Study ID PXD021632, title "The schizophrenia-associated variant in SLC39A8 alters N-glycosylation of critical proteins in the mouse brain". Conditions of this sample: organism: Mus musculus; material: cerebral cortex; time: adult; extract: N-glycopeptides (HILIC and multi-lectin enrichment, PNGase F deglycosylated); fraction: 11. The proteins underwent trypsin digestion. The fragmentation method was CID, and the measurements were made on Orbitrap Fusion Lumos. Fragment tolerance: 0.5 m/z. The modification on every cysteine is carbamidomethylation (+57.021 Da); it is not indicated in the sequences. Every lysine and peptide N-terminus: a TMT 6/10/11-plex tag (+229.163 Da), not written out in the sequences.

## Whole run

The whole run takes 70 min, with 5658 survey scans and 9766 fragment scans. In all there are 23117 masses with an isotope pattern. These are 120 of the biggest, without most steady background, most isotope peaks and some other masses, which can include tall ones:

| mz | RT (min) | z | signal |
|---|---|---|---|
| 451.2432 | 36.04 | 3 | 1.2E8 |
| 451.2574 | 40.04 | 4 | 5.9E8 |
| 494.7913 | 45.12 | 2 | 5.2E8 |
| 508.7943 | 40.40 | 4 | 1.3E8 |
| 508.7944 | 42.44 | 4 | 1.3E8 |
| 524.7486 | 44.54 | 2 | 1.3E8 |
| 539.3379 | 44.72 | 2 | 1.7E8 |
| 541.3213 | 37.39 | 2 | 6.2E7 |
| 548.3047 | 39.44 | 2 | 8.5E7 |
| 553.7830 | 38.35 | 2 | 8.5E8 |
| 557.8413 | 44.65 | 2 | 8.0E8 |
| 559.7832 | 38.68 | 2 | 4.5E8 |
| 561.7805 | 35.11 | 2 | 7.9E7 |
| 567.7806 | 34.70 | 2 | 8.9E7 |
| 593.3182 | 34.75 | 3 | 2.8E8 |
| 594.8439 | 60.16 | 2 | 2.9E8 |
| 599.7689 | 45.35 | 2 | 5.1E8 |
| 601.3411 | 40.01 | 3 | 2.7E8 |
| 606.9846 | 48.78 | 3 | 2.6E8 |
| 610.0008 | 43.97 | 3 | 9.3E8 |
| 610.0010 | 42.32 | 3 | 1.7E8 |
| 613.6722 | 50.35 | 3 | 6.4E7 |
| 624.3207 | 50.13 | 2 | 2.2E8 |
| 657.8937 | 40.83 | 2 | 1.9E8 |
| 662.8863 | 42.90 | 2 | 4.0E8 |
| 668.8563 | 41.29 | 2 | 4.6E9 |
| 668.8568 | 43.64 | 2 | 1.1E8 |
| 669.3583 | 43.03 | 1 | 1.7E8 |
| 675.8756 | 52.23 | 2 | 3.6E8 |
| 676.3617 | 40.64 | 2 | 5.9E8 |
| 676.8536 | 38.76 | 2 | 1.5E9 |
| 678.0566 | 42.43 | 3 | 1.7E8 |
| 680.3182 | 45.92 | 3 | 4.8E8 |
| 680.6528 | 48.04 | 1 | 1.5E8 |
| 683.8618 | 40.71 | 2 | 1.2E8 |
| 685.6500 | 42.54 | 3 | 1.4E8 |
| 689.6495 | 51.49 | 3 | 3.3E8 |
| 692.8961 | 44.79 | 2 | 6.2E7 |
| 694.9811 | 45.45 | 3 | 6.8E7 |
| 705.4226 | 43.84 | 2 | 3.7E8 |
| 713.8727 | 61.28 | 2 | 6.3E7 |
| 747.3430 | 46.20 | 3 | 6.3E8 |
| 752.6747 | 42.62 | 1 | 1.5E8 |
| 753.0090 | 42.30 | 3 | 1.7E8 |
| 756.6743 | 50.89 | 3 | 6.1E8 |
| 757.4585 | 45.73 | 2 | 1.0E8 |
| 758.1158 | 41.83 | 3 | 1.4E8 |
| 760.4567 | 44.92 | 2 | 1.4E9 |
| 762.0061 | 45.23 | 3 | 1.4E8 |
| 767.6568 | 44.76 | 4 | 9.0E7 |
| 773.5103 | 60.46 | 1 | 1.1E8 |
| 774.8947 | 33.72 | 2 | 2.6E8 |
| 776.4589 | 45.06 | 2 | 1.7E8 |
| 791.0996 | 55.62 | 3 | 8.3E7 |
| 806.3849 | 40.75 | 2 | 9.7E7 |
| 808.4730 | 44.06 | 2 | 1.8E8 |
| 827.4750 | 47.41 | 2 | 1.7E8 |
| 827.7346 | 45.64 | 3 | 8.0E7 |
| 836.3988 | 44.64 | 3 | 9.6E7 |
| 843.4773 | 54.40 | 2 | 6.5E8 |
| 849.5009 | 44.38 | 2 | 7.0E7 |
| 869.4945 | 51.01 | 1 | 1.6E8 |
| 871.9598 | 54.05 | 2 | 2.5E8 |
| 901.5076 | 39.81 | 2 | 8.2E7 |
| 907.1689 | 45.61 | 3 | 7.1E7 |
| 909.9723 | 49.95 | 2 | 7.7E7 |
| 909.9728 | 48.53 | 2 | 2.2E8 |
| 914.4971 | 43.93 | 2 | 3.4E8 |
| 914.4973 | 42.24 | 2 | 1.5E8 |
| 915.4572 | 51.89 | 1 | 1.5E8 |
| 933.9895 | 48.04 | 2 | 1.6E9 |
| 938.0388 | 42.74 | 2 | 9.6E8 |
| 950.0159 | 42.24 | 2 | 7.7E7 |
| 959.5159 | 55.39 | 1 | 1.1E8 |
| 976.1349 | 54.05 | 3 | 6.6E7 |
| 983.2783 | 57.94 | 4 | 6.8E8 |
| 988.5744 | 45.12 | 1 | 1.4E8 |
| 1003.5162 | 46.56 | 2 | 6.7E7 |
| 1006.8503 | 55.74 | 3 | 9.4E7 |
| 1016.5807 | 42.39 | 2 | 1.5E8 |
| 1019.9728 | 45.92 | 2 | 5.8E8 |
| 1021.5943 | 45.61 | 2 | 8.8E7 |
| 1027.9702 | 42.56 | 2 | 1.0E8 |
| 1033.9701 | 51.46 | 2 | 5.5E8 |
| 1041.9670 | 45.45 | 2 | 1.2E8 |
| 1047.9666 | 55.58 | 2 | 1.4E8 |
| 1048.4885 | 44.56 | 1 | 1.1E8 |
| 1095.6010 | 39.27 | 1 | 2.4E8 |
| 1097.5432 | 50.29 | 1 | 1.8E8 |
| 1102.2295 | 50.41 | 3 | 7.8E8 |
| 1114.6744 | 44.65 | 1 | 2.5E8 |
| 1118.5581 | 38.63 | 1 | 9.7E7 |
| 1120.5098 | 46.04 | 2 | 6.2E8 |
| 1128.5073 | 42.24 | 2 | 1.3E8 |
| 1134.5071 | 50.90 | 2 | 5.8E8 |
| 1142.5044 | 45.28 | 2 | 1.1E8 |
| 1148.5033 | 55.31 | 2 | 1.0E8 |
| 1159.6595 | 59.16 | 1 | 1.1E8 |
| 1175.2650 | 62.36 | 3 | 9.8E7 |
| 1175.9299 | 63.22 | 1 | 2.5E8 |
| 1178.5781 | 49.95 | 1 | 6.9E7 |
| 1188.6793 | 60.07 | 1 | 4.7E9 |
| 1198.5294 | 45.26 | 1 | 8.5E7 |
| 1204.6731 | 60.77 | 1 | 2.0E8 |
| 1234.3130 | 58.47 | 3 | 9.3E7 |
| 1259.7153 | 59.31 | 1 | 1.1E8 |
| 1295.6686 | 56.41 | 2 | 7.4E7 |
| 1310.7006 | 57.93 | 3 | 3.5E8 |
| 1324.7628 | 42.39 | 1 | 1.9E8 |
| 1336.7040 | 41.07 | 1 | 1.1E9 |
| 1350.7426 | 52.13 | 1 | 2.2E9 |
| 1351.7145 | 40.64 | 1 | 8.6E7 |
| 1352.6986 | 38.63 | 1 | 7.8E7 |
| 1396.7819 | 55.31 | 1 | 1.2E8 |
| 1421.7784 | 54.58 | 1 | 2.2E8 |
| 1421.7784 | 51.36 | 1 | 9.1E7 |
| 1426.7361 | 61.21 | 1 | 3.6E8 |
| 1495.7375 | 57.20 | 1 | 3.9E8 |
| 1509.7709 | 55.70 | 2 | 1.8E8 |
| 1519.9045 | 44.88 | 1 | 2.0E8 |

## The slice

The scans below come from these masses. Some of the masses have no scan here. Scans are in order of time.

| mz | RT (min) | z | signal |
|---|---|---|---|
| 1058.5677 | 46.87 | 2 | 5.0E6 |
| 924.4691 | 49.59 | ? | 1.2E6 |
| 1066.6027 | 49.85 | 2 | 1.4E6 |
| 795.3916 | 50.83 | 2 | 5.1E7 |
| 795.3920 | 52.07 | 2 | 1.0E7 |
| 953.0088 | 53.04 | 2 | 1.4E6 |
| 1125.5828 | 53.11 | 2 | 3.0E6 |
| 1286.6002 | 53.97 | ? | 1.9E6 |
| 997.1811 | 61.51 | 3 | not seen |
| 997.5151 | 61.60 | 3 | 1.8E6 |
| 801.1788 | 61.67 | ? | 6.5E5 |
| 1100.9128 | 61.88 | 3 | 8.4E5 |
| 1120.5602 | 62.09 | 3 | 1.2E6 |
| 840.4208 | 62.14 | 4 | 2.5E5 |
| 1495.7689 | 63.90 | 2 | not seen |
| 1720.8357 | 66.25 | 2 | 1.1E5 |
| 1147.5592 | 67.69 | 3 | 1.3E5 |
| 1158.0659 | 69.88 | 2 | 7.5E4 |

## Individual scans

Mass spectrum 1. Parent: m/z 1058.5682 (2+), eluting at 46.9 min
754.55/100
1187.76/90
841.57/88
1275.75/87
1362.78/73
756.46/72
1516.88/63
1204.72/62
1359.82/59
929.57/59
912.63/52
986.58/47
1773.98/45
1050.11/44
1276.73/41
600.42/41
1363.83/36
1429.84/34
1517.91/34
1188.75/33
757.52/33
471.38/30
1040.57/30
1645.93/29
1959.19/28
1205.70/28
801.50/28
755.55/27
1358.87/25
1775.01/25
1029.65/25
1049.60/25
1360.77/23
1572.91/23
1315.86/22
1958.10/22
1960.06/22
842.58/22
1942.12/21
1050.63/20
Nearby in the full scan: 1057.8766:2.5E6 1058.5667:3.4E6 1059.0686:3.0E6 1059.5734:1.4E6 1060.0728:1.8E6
Candidate peptides:
- IQESNQGAFASPIQLQR - confident, 99%
Peaks accounted for:
471.38 b2
600.42 b3
754.55 y6
755.55 y6 M+1
801.50 b5
841.57 y7
842.58 y7 M+1
912.63 y8
929.57 b6
986.58 b7
1029.65 a8
1040.57 b8-17
1049.60 prec-18^2+
1187.76 y11
1188.75 y11 M+1
1204.72 b9
1205.70 b9 M+1
1275.75 b10
1276.73 b10 M+1
1315.86 y12
1362.78 b11
1363.83 b11 M+1
1429.84 y13
1516.88 y14
1517.91 y14 M+1
1572.91 b13
1645.93 y15
1773.98 y16
1775.01 y16 M+1
1942.12 b16

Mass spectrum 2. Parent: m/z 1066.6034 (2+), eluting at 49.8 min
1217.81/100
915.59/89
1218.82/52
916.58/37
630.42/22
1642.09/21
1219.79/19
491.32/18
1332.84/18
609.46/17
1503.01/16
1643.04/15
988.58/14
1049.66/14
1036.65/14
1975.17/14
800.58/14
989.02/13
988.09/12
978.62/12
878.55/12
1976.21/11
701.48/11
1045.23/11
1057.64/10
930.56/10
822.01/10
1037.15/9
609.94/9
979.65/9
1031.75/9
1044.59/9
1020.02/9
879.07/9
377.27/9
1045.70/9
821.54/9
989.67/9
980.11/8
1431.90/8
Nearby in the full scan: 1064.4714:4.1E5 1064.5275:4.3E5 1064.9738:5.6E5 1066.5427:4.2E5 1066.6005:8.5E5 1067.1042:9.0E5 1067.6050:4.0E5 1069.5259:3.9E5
Candidate peptides:
- FNPIVN(+0.98)KTEIENVR - confident, 99%
Peaks accounted for:
377.27 b1
491.32 b2
609.46 y8^2+
630.42 y5
701.48 b4
800.58 b5
821.54 y12^2+
878.55 y13^2+
915.59 b6
916.58 b6 M+1
1057.64 prec-18^2+
1217.81 y8
1218.82 y8 M+1
1332.84 y9
1431.90 y10
1503.01 b9
1642.09 y12
1643.04 y12 M+1

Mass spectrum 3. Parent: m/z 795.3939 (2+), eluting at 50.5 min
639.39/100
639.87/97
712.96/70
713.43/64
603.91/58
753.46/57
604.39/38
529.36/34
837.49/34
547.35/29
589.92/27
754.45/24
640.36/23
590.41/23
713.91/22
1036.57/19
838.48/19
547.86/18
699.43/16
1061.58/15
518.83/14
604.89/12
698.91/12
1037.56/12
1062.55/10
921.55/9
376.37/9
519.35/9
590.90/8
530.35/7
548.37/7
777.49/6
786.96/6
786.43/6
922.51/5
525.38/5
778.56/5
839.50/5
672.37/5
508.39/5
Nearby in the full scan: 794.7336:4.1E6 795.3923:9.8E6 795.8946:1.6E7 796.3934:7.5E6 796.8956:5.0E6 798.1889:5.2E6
Candidate peptides:
- SPDSHPADGIAFF - confident, 99%
Peaks accounted for:
518.83 b8^2+
529.36 b3
530.35 b3 M+1
547.35 b9^2+
603.91 b10^2+
639.39 b11^2+
712.96 b12^2+
753.46 b5
754.45 b5 M+1
786.43 prec-18^2+
837.49 y8
838.48 y8 M+1
921.55 b7
922.51 b7 M+1
1036.57 b8
1037.56 b8 M+1
1061.58 y10
1062.55 y10 M+1

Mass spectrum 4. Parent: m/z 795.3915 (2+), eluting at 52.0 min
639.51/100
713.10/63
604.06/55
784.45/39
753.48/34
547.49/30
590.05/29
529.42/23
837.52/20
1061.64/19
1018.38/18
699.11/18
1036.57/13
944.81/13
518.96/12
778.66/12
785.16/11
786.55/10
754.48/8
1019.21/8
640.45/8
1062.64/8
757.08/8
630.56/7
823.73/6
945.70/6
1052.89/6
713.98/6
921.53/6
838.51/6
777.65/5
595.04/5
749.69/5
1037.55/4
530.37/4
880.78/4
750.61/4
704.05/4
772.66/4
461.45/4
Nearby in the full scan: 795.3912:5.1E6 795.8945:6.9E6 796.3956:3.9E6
Same precursor as scan 3, but 2 min later. The peaks in common include scan 3's b8, b8^2+, b9^2+, b10^2+, b11^2+, b12^2+, y8 and y10.
Candidate peptides:
- SPDSHPADGIAFF - confident, 99%
Peaks accounted for:
518.96 b8^2+
529.42 b3
530.37 b3 M+1
547.49 b9^2+
604.06 b10^2+
639.51 b11^2+
713.10 b12^2+
753.48 b5
754.48 b5 M+1
786.55 prec-18^2+
837.52 y8
838.51 y8 M+1
921.53 b7
1036.57 b8
1037.55 b8 M+1
1061.64 y10
1062.64 y10 M+1

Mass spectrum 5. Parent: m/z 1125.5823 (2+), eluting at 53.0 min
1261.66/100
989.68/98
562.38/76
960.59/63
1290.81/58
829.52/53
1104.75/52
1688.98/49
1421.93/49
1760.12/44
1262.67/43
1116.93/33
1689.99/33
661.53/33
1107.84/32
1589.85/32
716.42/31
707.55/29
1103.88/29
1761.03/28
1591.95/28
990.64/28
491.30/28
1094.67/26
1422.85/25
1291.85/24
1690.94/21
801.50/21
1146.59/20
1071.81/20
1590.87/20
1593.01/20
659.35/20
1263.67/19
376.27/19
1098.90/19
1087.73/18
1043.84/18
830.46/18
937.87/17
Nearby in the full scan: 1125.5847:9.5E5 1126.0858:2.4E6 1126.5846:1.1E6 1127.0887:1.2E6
Candidate peptides:
- TCPAGIMGEN(+0.98)NTLVWK - probable, 95%
Peaks accounted for:
376.27 y1
491.30 b2
562.38 y2
659.35 b4
661.53 y3
716.42 b5
801.50 a6
829.52 b6
830.46 b6 M+1
960.59 b7
989.68 y6
990.64 y6 M+1
1087.73 y7-17
1104.75 y7
1116.93 prec-18^2+
1146.59 b9
1261.66 b10
1262.67 b10 M+1
1290.81 y9
1291.85 y9 M+1
1421.93 y10
1422.85 y10 M+1
1589.85 b13
1590.87 b13 M+1
1591.95 y12
1593.01 y12 M+1
1688.98 b14
1689.99 b14 M+1
1760.12 y14
1761.03 y14 M+1

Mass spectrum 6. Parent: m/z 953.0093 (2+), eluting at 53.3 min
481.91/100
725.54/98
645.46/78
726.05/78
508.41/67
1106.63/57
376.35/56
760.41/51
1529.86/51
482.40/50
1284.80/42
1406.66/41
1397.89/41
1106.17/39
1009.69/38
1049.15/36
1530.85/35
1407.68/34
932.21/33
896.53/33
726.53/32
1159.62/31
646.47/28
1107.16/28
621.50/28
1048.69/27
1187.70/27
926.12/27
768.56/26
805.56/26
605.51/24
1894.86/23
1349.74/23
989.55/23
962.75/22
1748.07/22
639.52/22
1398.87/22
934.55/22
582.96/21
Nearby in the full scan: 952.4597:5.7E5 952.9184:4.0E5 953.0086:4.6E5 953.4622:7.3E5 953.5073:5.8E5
Candidate peptides:
- YDIFQYQINN(+0.98)K - probable, 90%
- YDIFQYQIN(+0.98)NK - unlikely, 5%
Fragments explained for the first candidate:
376.35 y1
508.41 b2
605.51 y3
621.50 b3
768.56 b4
896.53 b5
1009.69 y6
1187.70 b7
1284.80 y8
1397.89 y9
1398.87 y9 M+1
1529.86 b10
1530.85 b10 M+1

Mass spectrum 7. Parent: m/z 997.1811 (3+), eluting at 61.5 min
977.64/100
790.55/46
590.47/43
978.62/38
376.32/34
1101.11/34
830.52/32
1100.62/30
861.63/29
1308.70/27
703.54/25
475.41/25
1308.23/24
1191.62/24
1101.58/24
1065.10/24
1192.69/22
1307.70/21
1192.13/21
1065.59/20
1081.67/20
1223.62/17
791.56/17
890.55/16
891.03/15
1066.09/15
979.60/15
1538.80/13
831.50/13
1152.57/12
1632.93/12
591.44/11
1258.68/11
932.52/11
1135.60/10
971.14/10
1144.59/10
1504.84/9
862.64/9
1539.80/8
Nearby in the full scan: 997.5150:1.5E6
Candidate peptides:
- LGCQAAFPN(+0.98)TTLQFEGYASLDVK - possible, 60%
- LGCQ(+0.98)AAFPNTTLQFEGYASLDVK - unlikely, 20%
- LGCQAAFPNTTLQ(+0.98)FEGYASLDVK - unlikely, 5%
Fragments explained for the first candidate:
376.32 y1
475.41 y2
590.47 y3
591.44 y3 M+1
703.54 y4
790.55 y5
791.56 y5 M+1
830.52 b6
831.50 b6 M+1
861.63 y6
862.64 y6 M+1
890.55 b14^2+
977.64 b7
978.62 b7 M+1
1065.10 b17^2+
1081.67 y8
1100.62 b18^2+
1191.62 b20-18^2+
1307.70 b22^2+
1504.84 b12
1632.93 b13

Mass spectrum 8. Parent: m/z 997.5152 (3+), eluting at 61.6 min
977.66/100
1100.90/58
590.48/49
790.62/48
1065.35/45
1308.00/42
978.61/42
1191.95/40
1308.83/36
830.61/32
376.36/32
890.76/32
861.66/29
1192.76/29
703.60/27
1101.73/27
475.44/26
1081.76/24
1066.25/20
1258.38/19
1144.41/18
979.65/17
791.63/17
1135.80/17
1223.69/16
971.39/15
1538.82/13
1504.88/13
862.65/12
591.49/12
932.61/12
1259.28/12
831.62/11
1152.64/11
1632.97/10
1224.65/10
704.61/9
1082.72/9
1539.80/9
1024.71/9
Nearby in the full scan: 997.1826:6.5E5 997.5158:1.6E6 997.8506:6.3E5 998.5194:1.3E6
Candidate peptides:
- LGCQAAFPN(+0.98)TTLQFEGYASLDVK as its M+1 isotope - likely, 70%
- LGCQAAFPNTTLQ(+0.98)FEGYASLDVK as its M+1 isotope - unlikely, 10%
Fragments explained for the first candidate:
376.36 y1
475.44 y2
590.48 y3
591.49 y3 M+1
703.60 y4
704.61 y4 M+1
790.62 y5
791.63 y5 M+1
830.61 b6
831.62 b6 M+1
861.66 y6
862.65 y6 M+1
890.76 b14^2+
977.66 b7
978.61 b7 M+1
1024.71 y7
1065.35 b17^2+
1081.76 y8
1082.72 y8 M+1
1100.90 b18^2+
1144.41 b19^2+
1191.95 b20-18^2+
1258.38 b21^2+
1308.00 b22^2+
1504.88 b12
1632.97 b13

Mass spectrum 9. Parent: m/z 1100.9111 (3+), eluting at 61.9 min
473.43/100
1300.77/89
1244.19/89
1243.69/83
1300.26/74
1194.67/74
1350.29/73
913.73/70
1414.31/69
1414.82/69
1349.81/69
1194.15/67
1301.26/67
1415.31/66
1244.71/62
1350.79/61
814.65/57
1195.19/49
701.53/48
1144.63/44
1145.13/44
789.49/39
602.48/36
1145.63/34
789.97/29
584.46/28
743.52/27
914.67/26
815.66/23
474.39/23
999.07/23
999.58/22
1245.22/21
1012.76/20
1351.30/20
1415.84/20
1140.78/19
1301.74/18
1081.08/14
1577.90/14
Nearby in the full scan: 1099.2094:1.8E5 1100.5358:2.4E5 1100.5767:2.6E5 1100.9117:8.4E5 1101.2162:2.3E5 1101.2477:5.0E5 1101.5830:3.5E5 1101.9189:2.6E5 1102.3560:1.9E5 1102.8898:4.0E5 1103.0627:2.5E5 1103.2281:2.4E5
Candidate peptides:
- ERLDQLFEMADQYQ(+0.98)YQVVLVEPK - unlikely, 35%
- ERLDQ(+0.98)LFEMADQYQYQVVLVEPK - unlikely, 20%
- ERLDQLFEMADQ(+0.98)YQYQVVLVEPK - unlikely, 15%
- ERLDQLFEMADQYQYQVVLVEPK as its M+1 isotope - unlikely, 10%
Fragments explained for the first candidate:
473.43 y2
474.39 y2 M+1
584.46 y3-18
602.48 y3
701.53 y4
743.52 b4
789.49 b11^2+
814.65 y5
815.66 y5 M+1
913.73 y6
914.67 y6 M+1
999.58 b14^2+
1012.76 y7
1081.08 b15^2+
1140.78 y8
1145.13 b16^2+
1194.67 b17^2+
1244.19 b18^2+
1300.77 b19^2+
1350.29 b20^2+
1414.82 b21^2+
1577.90 b11

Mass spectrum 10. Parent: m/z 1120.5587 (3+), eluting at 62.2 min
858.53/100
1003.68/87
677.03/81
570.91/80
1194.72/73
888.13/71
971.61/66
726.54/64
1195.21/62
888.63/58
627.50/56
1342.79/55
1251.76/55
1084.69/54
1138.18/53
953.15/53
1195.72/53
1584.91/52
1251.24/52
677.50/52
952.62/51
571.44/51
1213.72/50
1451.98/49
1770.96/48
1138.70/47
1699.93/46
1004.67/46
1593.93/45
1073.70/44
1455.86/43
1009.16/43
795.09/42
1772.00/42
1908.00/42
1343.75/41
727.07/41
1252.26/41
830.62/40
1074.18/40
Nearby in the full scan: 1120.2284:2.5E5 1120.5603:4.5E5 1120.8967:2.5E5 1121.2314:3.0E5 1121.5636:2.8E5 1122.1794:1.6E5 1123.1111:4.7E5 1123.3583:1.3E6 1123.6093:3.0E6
Candidate peptides:
- LAQMCGLHIVVHADELEELINYYQDR as its M+1 isotope - probable, 90%
Peaks accounted for:
570.91 b8^2+
627.50 b9^2+
677.03 b10^2+
726.54 b11^2+
795.09 b12^2+
830.62 b13^2+
858.53 y6
888.13 b14^2+
952.62 b15^2+
971.61 y7
1003.68 b7
1004.67 b7 M+1
1009.16 b16^2+
1073.70 b17^2+
1084.69 y8
1138.18 b18^2+
1194.72 b19^2+
1213.72 y9
1251.24 b20^2+
1342.79 y10
1451.98 b11
1455.86 y11
1584.91 y12
1699.93 y13
1770.96 y14
1772.00 y14 M+1
1908.00 y15

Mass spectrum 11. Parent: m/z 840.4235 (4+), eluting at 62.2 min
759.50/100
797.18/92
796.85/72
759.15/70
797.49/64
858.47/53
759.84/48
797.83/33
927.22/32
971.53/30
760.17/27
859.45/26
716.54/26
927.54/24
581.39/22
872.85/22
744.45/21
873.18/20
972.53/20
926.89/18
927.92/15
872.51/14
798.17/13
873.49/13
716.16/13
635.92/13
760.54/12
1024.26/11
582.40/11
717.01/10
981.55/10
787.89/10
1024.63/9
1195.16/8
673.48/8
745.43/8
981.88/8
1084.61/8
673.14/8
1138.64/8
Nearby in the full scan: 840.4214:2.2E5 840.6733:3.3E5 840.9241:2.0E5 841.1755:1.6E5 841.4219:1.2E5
Candidate peptides:
- LAQMCGLHIVVHADELEELINYYQDR - probable, 90%
Peaks accounted for:
581.39 y4
582.40 y4 M+1
673.14 b16^3+
673.48 b4
744.45 y5
745.43 y5 M+1
759.50 b18^3+
797.18 b19^3+
858.47 y6
859.45 y6 M+1
927.22 b22^3+
971.53 y7
972.53 y7 M+1
981.55 b23^3+
1024.26 b24^3+
1084.61 y8

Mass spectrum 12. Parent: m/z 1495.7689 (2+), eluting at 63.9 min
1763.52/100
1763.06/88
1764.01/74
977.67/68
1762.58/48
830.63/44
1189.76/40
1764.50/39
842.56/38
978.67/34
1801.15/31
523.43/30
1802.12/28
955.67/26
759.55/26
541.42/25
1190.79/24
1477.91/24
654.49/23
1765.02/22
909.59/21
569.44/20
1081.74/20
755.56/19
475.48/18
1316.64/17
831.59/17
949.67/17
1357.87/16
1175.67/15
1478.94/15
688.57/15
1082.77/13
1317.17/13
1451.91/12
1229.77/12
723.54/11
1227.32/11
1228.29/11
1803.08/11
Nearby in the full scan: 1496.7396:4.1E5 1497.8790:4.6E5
Candidate peptides:
- LGCQAAFPN(+0.98)TTLQFEGYASLDVK as its M+1 isotope - likely, 65%
Peaks accounted for:
475.48 y2
688.57 b4
759.55 b5
830.63 b6
831.59 b6 M+1
949.67 a7
977.67 b7
978.67 b7 M+1
1081.74 y8
1082.77 y8 M+1
1189.76 b9
1190.79 b9 M+1
1357.87 y10
1763.06 b14-17
1801.15 y14
1802.12 y14 M+1

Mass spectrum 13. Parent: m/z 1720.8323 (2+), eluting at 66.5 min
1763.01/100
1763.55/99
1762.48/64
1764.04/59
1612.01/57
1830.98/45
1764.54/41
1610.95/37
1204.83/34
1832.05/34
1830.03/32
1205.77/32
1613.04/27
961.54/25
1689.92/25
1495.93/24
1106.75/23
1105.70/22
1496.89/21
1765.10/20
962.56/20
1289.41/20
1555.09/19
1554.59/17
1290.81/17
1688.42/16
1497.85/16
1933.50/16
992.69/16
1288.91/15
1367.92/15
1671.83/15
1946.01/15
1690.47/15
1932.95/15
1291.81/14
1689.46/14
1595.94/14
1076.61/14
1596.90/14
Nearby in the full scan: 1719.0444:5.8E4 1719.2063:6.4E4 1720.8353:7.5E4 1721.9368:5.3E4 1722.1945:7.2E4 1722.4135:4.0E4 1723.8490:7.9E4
Candidate peptides:
- GLETFSQLVYQDSFGTFTIN(+0.98)ESSIADSPR as its M+1 isotope - likely, 75%
- GLETFSQLVYQ(+0.98)DSFGTFTIN(+0.98)ESSIADSPR - unlikely, 10%
Fragments explained for the first candidate:
961.54 y9
992.69 b7
1076.61 y10
1105.70 b8
1204.83 b9
1205.77 b9 M+1
1288.91 y23^2+
1290.81 y12
1291.81 y12 M+1
1367.92 b10
1495.93 b11
1496.89 b11 M+1
1595.94 y15
1596.90 y15 M+1
1610.95 b12
1830.03 y17
1830.98 y17 M+1

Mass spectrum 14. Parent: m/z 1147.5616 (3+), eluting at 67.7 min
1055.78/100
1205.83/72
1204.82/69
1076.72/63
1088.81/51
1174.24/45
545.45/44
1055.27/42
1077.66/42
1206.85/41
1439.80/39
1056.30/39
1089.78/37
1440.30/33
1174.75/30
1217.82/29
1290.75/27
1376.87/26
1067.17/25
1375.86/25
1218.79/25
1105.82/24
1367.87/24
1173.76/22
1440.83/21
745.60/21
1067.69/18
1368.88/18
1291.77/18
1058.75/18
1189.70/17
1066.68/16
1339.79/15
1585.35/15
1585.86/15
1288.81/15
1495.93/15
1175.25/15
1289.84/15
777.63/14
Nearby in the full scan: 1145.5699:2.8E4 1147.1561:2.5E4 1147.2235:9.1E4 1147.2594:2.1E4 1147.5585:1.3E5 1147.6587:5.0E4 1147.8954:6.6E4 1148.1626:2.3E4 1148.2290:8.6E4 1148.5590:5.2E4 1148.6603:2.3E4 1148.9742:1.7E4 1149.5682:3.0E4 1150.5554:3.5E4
Candidate peptides:
- GLETFSQLVYQDSFGTFTIN(+0.98)ESSIADSPR as its M+1 isotope - probable, 85%
Peaks accounted for:
545.45 y5
745.60 y7
777.63 b5
1066.68 b17-18^2+
1076.72 y10
1077.66 y10 M+1
1105.82 b8
1173.76 b19-18^2+
1189.70 y11
1204.82 b9
1288.81 y23^2+
1290.75 y12
1291.77 y12 M+1
1367.87 b10
1368.88 b10 M+1
1495.93 b11

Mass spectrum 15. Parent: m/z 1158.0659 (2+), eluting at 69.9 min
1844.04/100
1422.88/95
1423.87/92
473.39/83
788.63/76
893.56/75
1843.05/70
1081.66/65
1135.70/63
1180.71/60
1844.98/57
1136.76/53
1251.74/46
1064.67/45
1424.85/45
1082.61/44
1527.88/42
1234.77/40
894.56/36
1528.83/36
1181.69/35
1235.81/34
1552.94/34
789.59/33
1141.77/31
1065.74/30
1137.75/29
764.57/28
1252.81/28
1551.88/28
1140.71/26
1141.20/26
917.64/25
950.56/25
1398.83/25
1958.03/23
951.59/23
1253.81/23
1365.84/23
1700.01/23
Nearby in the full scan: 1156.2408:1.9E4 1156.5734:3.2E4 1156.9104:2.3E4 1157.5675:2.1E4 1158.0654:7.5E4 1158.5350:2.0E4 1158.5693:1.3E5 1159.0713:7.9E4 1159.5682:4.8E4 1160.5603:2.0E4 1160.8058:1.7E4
Candidate peptides:
- QN(+0.98)GSFEGMVAFEGMVAAALR - confident, 98%
Peaks accounted for:
473.39 b2
764.57 b5
788.63 y8
789.59 y8 M+1
893.56 b6
894.56 b6 M+1
917.64 y9
950.56 b7
1064.67 y10
1065.74 y10 M+1
1081.66 b8
1082.61 b8 M+1
1135.70 y11
1136.76 y11 M+1
1180.71 b9
1181.69 b9 M+1
1234.77 y12
1235.81 y12 M+1
1251.74 b10
1252.81 b10 M+1
1365.84 y13
1398.83 b11
1422.88 y14
1423.87 y14 M+1
1527.88 b12
1528.83 b12 M+1
1551.88 y15
1843.05 y18
1958.03 y19

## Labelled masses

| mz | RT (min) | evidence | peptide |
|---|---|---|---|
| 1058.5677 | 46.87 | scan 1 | IQESNQGAFASPIQLQR |
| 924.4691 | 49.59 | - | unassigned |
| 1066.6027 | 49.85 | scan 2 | FNPIVN(+0.98)KTEIENVR |
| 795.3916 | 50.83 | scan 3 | SPDSHPADGIAFF |
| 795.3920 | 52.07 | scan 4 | SPDSHPADGIAFF |
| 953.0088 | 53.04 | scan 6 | YDIFQYQINN(+0.98)K (site uncertain) |
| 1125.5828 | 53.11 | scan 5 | TCPAGIMGEN(+0.98)NTLVWK |
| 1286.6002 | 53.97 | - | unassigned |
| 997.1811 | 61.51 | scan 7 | LGCQAAFPN(+0.98)TTLQFEGYASLDVK (site uncertain) |
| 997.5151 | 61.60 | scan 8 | LGCQAAFPN(+0.98)TTLQFEGYASLDVK as its M+1 isotope (uncertain) |
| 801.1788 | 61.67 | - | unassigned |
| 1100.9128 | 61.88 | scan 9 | ERLDQLFEMADQYQ(+0.98)YQVVLVEPK (modification uncertain) |
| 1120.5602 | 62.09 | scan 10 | LAQMCGLHIVVHADELEELINYYQDR as its M+1 isotope |
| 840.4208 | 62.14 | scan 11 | LAQMCGLHIVVHADELEELINYYQDR |
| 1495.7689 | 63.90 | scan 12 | LGCQAAFPN(+0.98)TTLQFEGYASLDVK as its M+1 isotope (uncertain) |
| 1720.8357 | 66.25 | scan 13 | GLETFSQLVYQDSFGTFTIN(+0.98)ESSIADSPR as its M+1 isotope (uncertain) |
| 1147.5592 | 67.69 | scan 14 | GLETFSQLVYQDSFGTFTIN(+0.98)ESSIADSPR as its M+1 isotope |
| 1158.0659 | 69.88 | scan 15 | QN(+0.98)GSFEGMVAFEGMVAAALR |